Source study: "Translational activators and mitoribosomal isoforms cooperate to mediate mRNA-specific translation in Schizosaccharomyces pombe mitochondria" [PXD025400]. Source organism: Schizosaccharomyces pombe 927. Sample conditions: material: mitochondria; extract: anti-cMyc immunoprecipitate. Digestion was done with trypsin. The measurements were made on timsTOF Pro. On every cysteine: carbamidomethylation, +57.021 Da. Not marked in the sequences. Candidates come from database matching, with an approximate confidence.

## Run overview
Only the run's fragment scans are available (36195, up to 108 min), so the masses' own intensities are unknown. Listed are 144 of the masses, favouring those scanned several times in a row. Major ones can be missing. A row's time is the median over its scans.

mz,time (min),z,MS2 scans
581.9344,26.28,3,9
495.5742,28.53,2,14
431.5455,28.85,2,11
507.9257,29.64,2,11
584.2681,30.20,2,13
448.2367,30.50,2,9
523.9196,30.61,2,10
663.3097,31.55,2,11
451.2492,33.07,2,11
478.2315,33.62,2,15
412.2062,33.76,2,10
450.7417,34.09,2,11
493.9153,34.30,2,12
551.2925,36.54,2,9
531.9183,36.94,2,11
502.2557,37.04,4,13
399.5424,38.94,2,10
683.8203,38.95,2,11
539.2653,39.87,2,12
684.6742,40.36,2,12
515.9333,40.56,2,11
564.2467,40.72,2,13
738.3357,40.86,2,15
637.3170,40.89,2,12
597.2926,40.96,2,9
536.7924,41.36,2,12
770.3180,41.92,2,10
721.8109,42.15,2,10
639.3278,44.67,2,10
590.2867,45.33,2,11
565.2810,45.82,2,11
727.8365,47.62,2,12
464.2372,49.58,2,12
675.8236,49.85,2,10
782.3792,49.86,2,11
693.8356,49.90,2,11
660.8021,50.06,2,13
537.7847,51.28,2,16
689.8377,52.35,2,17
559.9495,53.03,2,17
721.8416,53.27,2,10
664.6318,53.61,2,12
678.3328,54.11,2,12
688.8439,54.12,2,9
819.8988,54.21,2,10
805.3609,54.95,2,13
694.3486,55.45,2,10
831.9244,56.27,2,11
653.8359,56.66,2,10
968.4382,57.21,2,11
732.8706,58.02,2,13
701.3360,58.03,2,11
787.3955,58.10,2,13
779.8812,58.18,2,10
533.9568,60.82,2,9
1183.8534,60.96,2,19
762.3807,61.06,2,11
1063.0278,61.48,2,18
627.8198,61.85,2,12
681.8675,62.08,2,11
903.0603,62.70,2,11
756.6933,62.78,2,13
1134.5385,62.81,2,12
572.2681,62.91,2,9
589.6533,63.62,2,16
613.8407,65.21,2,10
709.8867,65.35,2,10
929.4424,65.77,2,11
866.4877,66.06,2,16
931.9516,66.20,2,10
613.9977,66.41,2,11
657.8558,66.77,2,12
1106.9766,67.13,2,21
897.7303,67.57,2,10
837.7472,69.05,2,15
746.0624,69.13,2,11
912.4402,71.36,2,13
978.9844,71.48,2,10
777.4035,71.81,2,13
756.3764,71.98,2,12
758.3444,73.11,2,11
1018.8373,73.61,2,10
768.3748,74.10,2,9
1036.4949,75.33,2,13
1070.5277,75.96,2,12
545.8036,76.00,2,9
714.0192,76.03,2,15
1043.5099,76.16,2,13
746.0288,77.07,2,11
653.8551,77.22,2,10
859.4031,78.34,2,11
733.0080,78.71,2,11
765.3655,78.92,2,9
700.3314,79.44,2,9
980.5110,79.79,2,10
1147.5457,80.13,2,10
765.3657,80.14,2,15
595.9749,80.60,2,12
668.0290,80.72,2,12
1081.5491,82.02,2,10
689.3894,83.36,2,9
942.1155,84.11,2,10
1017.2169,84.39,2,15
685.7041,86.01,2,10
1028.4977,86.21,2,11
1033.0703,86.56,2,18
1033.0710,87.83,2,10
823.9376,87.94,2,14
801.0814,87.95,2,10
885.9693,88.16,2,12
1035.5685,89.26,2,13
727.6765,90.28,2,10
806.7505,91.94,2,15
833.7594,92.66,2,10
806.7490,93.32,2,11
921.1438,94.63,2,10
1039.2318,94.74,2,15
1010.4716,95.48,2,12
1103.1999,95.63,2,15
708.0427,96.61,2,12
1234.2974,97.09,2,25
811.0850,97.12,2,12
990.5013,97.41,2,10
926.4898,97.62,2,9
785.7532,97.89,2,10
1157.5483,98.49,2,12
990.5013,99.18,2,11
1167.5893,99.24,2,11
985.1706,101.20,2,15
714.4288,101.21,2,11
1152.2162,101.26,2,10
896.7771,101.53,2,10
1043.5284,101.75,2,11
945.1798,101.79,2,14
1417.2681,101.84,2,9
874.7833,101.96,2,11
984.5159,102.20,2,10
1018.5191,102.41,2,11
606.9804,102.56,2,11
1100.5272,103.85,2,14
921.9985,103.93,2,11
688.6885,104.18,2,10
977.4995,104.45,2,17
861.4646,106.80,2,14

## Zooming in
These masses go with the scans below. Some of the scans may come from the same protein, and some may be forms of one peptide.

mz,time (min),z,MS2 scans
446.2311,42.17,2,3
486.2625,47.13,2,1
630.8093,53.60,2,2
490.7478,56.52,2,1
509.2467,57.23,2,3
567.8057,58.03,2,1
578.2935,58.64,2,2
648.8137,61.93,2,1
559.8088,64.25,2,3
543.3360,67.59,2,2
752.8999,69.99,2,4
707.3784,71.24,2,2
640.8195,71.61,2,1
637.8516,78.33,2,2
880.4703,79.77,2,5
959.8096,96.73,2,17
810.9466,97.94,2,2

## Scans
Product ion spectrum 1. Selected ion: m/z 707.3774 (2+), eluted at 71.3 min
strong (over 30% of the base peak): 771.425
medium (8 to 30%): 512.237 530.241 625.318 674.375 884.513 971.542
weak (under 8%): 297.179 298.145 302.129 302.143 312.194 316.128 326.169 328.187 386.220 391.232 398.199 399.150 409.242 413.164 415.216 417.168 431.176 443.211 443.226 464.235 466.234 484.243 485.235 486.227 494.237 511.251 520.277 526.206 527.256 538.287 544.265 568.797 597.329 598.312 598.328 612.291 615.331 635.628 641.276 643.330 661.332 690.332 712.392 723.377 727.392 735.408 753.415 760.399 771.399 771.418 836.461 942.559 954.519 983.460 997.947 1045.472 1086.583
Putative peptide: LDVDSLPPITESK (confidence 99%)
From: RNA-binding protein involved in heterochromatin assembly dri1 (dri1, O13801)
Assignments:
464.235: y4
674.375: y6
771.425: y7
386.220: y7^2
884.513: y8
971.542: y9
1086.583: y10
328.187: b3
443.211: b4
530.241: b5
643.330: b6
753.415: y7-H2O
954.519: y9-NH3
512.237: b5-H2O
625.318: b6-H2O
615.331: a6
312.194: internal PIT
538.287: internal PPITE

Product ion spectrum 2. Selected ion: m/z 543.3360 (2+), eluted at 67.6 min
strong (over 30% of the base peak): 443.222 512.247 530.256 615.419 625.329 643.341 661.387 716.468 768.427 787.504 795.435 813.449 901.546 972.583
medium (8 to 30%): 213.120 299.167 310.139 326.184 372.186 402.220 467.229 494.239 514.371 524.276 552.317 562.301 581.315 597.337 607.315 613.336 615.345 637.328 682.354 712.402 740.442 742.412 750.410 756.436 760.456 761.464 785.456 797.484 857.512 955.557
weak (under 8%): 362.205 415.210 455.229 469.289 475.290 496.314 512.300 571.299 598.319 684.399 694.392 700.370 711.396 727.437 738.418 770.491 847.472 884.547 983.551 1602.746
Putative peptide: LANATTLLLR (confidence 99%)
From: RNA-binding protein involved in heterochromatin assembly dri1 (dri1, O13801)
Assignments:
514.371: y4
615.419: y5
716.468: y6
787.504: y7
901.546: y8
972.583: y9
955.557: y9-NH3
Looks chimeric with: DLPVSVISAGK (2+, m/z 543.31): y4 362.205, y5 475.290, y7 661.387, y8 760.456, y9 857.512

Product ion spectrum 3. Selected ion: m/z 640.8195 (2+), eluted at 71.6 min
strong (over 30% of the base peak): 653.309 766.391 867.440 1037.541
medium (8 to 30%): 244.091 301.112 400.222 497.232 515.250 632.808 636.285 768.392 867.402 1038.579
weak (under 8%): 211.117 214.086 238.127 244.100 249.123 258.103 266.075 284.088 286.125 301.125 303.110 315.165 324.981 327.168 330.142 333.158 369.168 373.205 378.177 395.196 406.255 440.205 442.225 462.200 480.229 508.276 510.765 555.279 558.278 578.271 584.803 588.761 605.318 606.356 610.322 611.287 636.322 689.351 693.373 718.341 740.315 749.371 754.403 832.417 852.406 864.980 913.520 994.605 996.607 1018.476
Putative peptide: DQGITLPSYMR (confidence 99%)
From: RNA-binding protein involved in heterochromatin assembly dri1 (dri1, O13801)
Assignments:
653.309: y5
766.391: y6
867.440: y7
1037.541: y9
244.091: b2
301.112: b3
515.250: b5
636.285: y5-NH3
749.371: y6-NH3
510.765: y9-NH3^2
284.088: b3-NH3
497.232: b5-H2O
610.322: b6-H2O

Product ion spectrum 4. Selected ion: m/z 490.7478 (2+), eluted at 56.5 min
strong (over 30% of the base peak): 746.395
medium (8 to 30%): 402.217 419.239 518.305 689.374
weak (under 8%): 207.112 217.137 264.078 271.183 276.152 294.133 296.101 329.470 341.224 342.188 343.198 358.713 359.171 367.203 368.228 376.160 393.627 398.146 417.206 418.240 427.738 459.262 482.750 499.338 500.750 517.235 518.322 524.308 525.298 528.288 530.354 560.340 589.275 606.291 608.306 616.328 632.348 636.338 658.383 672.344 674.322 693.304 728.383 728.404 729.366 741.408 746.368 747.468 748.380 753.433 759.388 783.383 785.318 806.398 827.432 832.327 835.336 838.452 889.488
Putative peptide: SFGGNVPFR (confidence 99%)
From: RNA-binding protein involved in heterochromatin assembly dri1 (dri1, O13801)
Assignments:
419.239: y3
518.305: y4
632.348: y5
689.374: y6
746.395: y7
806.398: b8
402.217: y3-NH3
672.344: y6-NH3
729.366: y7-NH3
207.112: a2
376.160: internal FGGN

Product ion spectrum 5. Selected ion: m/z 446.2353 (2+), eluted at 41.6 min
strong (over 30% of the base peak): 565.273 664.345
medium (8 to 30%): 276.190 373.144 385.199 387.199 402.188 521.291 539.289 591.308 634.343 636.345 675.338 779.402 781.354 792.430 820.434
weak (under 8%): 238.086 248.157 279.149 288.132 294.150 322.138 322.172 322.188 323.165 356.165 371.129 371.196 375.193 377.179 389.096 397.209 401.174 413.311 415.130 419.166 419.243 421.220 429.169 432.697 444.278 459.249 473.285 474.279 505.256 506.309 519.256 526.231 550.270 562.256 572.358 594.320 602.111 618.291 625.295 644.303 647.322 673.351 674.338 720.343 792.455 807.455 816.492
Putative peptide: AGVVFNER (confidence 65%); alternatively another sequence or form (confidence 35%)
From: ATPase synthesis protein 25, mitochondrial (atp25, Q09726), if the peptide is right
Assignments:
565.273: y4
664.345: y5
820.434: y7
474.279: b5
401.174: y3-NH3
647.322: y5-NH3

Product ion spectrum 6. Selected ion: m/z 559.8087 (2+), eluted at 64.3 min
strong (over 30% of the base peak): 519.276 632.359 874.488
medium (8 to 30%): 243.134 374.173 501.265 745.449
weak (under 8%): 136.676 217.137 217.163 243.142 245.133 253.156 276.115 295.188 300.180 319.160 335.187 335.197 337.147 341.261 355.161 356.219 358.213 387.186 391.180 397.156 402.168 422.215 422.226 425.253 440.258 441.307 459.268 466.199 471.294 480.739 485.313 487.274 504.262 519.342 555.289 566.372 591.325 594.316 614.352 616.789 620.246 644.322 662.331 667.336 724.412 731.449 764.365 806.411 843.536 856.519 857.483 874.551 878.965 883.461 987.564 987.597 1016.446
Putative peptide: MLEIIPSSTK (confidence 99%)
From: RNA-binding protein involved in heterochromatin assembly dri1 (dri1, O13801)
Assignments:
335.197: y3
422.226: y4
519.276: y5
632.359: y6
745.449: y7
874.488: y8
987.564: y9
245.133: b2
374.173: b3
501.265: y5-H2O
614.352: y6-H2O
217.137: a2
243.134: internal LE
356.219: internal LEI

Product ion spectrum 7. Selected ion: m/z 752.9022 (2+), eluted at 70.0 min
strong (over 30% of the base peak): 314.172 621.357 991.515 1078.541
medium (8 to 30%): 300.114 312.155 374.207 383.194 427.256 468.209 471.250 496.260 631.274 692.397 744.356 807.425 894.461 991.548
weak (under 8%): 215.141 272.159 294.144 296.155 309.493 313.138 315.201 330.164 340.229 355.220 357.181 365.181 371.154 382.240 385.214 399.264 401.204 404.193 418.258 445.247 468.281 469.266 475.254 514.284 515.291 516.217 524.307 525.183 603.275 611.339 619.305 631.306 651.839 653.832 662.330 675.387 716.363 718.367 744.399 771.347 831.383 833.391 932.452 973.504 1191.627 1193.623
Putative peptide: AIELSPSDAPYITK (confidence 99%)
From: RNA-binding protein involved in heterochromatin assembly dri1 (dri1, O13801)
Assignments:
524.307: y4
621.357: y5
692.397: y6
807.425: y7
894.461: y8
991.515: y9
496.260: y9^2
1078.541: y10
1191.627: y11
314.172: b3
427.256: b4
514.284: b5
611.339: b6
973.504: y9-H2O
651.839: y12-H2O^2
312.155: internal ELS-H2O
330.164: internal ELS
371.154: internal PSDA
374.207: internal PYI
445.247: internal APYI
468.209: internal PSDAP
475.254: internal PYIT
631.274: internal PSDAPY

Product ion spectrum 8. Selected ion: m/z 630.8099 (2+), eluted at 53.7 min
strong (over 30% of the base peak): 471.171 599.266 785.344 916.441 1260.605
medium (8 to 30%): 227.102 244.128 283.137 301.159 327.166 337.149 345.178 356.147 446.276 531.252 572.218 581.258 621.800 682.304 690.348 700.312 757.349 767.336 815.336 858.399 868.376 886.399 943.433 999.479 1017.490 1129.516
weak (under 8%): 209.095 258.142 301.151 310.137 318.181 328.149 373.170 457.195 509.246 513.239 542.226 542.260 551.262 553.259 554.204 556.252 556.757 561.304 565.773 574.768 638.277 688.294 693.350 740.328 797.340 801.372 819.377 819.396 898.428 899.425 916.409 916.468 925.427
Putative peptide: DKTPEEDKWL (confidence 99%)
From: Cytochrome b-c1 complex subunit 10 (qcr10, Q9P7E0)
Assignments:
318.181: y2
446.276: y3
561.304: y4
690.348: y5
819.396: y6
916.441: y7
1017.490: y8
509.246: y8^2
244.128: b2
345.178: b3
700.312: b6
815.336: b7
943.433: b8
1129.516: b9
801.372: y6-H2O
898.428: y7-H2O
899.425: y7-NH3
999.479: y8-H2O
227.102: b2-NH3
327.166: b3-H2O
328.149: b3-NH3
553.259: b5-H2O
682.304: b6-H2O
797.340: b7-H2O
925.427: b8-H2O
556.252: b9-H2O^2
556.757: b9-NH3^2
621.800: prec-H2O^2
1260.605: prec
356.147: internal PEE
373.170: internal EDK
457.195: internal TPEE
471.171: internal PEED
599.266: internal PEEDK
785.344: internal PEEDKW

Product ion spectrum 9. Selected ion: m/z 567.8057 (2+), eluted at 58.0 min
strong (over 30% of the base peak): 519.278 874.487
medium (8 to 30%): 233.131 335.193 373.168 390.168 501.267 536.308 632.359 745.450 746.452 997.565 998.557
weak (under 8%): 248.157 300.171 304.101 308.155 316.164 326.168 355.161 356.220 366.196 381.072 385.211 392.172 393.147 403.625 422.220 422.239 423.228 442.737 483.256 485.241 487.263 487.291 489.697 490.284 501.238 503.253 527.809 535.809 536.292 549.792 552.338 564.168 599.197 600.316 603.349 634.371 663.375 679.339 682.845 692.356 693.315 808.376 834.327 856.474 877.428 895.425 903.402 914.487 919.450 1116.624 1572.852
Against scan 6, this peptide measures about 15.99 Da heavier. Shared peaks include that scan's y3, y4, y5, y6, y7 and y8. Shifted by that mass: that scan's b3 to 390.168.
Putative peptide: M[+15.9949]LEIIPSSTK (confidence 99%)
From: RNA-binding protein involved in heterochromatin assembly dri1 (dri1, O13801)
Assignments:
248.157: y2
335.193: y3
422.220: y4
519.278: y5
632.359: y6
745.450: y7
874.487: y8
390.168: b3
503.253: b4
501.267: y5-H2O
856.474: y8-H2O
326.168: b3-CH4SO
485.241: b4-H2O
552.338: b5-CH4SO
233.131: a2
535.809: prec-CH4SO^2
356.220: internal LEI

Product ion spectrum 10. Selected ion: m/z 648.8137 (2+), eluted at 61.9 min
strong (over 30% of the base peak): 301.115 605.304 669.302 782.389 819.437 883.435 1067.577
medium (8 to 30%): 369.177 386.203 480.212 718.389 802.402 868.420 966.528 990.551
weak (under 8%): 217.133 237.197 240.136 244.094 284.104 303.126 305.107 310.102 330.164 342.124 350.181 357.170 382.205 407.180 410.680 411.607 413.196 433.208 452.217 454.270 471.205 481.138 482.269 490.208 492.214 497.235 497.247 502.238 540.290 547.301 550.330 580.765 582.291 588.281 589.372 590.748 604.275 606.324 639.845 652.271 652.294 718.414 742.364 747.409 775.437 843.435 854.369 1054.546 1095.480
Relative to scan 3, the neutral mass is about 15.99 Da heavier. Shared peaks include scan 3's b2 and b3. Moved by the same mass: scan 3's y5 to 669.302, y6 to 782.389, y7 to 883.435.
Putative peptide: DQGITLPSYM[+15.9949]R (confidence 99%)
From: RNA-binding protein involved in heterochromatin assembly dri1 (dri1, O13801)
Assignments:
669.302: y5
782.389: y6
883.435: y7
244.094: b2
301.115: b3
605.304: y5-CH4SO
652.271: y5-NH3
718.389: y6-CH4SO
819.437: y7-CH4SO
497.235: b5-H2O
Looks chimeric with: TQTFTESLITR (2+, m/z 648.84): y5 589.372, y6 718.414, y8 966.528, y9 1067.577

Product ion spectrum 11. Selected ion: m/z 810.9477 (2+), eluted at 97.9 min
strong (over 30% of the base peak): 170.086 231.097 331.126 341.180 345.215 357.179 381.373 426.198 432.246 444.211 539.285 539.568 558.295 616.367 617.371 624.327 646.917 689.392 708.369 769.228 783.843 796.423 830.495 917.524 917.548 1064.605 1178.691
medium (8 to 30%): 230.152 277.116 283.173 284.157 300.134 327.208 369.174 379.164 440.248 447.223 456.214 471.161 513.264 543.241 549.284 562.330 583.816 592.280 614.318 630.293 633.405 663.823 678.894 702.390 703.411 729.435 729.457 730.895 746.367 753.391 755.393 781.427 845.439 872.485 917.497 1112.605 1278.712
Putative peptide: DINTLFSTIALSPTK (confidence 99%)
From: ATPase synthesis protein 25, mitochondrial (atp25, Q09726)
Assignments:
345.215: y3
432.246: y4
616.367: y6
729.457: y7
830.495: y8
917.524: y9
1064.605: y10
1278.712: y12
444.211: b4
230.152: y2-H2O
327.208: y3-H2O
426.198: b4-H2O
539.285: b5-H2O

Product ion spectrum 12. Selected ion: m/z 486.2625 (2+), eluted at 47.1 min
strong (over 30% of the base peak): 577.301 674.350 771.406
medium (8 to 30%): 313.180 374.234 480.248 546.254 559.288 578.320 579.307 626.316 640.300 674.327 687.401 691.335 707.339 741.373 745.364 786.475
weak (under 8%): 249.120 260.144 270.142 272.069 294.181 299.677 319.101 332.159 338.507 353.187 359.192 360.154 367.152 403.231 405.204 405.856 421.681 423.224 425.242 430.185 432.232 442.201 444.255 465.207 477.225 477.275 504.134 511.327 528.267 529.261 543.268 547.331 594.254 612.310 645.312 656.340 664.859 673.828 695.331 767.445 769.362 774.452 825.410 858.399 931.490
Putative peptide: LSPPPGEFK (confidence 99%)
From: Uncharacterized rhomboid protein P4H10.10, mitochondrial (SPBP4H10.10, Q9P7D8)
Assignments:
294.181: y2
423.224: y3
480.248: y4
577.301: y5
674.350: y6
771.406: y7
825.410: b8
559.288: y5-H2O
656.340: y6-H2O

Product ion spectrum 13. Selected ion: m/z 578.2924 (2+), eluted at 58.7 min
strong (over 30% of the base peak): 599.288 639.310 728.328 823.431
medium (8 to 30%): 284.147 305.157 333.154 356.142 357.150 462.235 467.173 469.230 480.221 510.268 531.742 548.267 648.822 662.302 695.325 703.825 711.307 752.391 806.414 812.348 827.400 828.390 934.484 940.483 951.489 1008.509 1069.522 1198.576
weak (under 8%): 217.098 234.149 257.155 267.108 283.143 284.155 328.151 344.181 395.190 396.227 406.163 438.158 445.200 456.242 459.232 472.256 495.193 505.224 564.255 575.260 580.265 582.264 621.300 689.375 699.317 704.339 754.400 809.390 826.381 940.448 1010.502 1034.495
Putative peptide: FGQAIESTFR (confidence 99%)
From: GPI transamidase component gaa1 (gaa1, Q9US48)
Assignments:
510.268: y4
639.310: y5
752.391: y6
823.431: y7
951.489: y8
1008.509: y9
333.154: b3
621.300: y5-H2O
806.414: y7-NH3
305.157: a3

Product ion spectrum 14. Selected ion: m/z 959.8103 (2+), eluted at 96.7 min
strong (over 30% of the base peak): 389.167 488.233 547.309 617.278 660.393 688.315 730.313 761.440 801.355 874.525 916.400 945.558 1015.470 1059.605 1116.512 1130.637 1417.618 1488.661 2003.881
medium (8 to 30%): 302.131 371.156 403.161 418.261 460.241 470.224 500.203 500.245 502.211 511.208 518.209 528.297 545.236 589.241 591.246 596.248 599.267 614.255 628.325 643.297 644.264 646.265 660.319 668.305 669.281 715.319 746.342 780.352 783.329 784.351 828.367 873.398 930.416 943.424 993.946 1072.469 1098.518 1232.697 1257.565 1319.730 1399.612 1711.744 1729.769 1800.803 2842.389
Putative peptide: no confident match

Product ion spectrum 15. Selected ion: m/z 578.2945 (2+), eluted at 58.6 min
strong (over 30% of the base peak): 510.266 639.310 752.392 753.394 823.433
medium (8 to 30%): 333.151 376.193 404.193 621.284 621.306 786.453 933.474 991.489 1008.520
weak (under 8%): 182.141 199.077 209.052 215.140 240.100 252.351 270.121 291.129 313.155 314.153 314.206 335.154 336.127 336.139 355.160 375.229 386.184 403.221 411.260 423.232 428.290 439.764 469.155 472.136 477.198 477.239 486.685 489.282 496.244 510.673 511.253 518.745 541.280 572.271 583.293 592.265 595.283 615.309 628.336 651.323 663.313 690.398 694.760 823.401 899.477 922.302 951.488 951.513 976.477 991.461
Same precursor as scan 13 and at about the same time. The peaks in common include scan 13's b3, y4, y5, y6, y7, y8 and y9.
Putative peptide: FGQAIESTFR (confidence 99%)
From: GPI transamidase component gaa1 (gaa1, Q9US48)
Assignments:
423.232: y3
510.266: y4
639.310: y5
752.392: y6
823.433: y7
951.488: y8
1008.520: y9
333.151: b3
404.193: b4
621.306: y5-H2O
933.474: y8-H2O
991.489: y9-NH3
496.244: y9-NH3^2
386.184: b4-H2O

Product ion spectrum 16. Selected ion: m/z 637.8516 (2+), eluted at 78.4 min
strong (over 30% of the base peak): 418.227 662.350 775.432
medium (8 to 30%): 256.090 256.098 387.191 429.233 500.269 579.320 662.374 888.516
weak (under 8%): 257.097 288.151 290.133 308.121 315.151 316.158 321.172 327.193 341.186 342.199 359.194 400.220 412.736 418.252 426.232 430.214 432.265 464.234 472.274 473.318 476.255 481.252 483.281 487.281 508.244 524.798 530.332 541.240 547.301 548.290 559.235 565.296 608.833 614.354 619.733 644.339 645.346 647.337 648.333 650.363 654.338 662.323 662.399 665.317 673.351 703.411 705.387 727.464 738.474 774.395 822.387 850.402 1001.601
Putative peptide: ASDILIPFPSSK (confidence 99%)
From: RNA-binding protein involved in heterochromatin assembly dri1 (dri1, O13801)
Assignments:
321.172: y3
418.227: y4
565.296: y5
662.350: y6
775.432: y7
888.516: y8
1001.601: y9
387.191: b4
500.269: b5
400.220: y4-H2O
644.339: y6-H2O
256.090: b3-H2O
359.194: a4
472.274: a5
342.199: internal DIL
429.233: internal SDIL

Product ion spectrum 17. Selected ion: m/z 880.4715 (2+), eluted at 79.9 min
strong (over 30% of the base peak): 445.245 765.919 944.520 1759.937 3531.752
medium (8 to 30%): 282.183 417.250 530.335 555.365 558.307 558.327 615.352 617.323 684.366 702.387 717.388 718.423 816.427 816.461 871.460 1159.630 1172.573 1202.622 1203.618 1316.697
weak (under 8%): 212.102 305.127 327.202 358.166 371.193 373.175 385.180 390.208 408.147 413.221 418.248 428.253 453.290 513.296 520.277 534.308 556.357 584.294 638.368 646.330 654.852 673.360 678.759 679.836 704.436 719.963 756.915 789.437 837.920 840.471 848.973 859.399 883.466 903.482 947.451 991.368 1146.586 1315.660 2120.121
Putative peptide: PALYLGSNPEYGPIIR (confidence 99%)
From: Uncharacterized rhomboid protein P4H10.10, mitochondrial (SPBP4H10.10, Q9P7D8)
Assignments:
555.365: y5
718.423: y6
944.520: y8
1202.622: y11
282.183: b3
445.245: b4
558.327: b5
615.352: b6
702.387: b7
816.427: b8
684.366: b7-H2O
417.250: a4
530.335: a5
871.460: prec-H2O^2
1759.937: prec
1203.618: y11 13C

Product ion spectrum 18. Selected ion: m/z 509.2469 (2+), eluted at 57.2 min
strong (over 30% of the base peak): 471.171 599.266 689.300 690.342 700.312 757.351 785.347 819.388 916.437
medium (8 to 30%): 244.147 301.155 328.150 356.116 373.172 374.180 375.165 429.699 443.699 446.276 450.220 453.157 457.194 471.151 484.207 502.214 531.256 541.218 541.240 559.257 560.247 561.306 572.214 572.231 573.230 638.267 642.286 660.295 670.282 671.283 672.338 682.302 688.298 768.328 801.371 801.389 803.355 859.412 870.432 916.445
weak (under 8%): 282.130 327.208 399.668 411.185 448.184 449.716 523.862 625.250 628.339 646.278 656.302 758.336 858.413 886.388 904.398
Relative to scan 8, the neutral mass is about 243.13 Da lighter. The peaks in common include scan 8's y3, y4, y5, y6 and y7. Shifted by that mass: that scan's b6 to 457.194 (b4 here), b7 to 572.214 (b5 here), b8 to 700.312 (b6 here), b9 to 886.388 (b7 here).
Putative peptide: TPEEDKWL (confidence 99%)
From: Cytochrome b-c1 complex subunit 10 (qcr10, Q9P7E0)
Assignments:
446.276: y3
561.306: y4
690.342: y5
819.388: y6
916.437: y7
328.150: b3
457.194: b4
572.214: b5
700.312: b6
886.388: b7
443.699: b7^2
672.338: y5-H2O
801.371: y6-H2O
449.716: y7-H2O^2
450.220: y7-NH3^2
682.302: b6-H2O
373.172: internal EDK
471.171: internal PEED
502.214: internal EEDK
599.266: internal PEEDK
785.347: internal PEEDKW

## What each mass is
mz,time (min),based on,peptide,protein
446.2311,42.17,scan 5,AGVVFNER (uncertain),"atp25, if the peptide is right"
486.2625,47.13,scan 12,LSPPPGEFK,SPBP4H10.10
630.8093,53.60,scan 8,DKTPEEDKWL,qcr10
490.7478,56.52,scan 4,SFGGNVPFR,dri1
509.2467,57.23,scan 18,TPEEDKWL,qcr10
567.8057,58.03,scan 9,M[+15.9949]LEIIPSSTK,dri1
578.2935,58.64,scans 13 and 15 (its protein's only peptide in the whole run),FGQAIESTFR,gaa1 (rests on one peptide)
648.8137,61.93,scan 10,DQGITLPSYM[+15.9949]R,dri1
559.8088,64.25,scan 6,MLEIIPSSTK,dri1
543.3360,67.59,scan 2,LANATTLLLR,dri1
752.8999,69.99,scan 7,AIELSPSDAPYITK,dri1
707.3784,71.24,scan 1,LDVDSLPPITESK,dri1
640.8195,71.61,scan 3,DQGITLPSYMR,dri1
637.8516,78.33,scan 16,ASDILIPFPSSK,dri1
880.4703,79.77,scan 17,PALYLGSNPEYGPIIR,SPBP4H10.10
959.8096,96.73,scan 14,no label,-
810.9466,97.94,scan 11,DINTLFSTIALSPTK,atp25

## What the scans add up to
- Scans 1, 2, 3, 4, 6, 7, 9, 10 and 16: 7 peptides of RNA-binding protein involved in heterochromatin assembly dri1 (dri1, O13801). These scans cover residues 114-124, 159-185, 193-202, 306-315, 320-331 and 429-437 of its 596 residues.
- Scans 8 and 18: 2 peptides of Cytochrome b-c1 complex subunit 10 (qcr10, Q9P7E0). These scans cover residues 70-79 of its 79 residues.
- Scans 12 and 17: 2 peptides of Uncharacterized rhomboid protein P4H10.10, mitochondrial (SPBP4H10.10, Q9P7D8). These scans cover residues 102-110 and 260-275 of its 392 residues.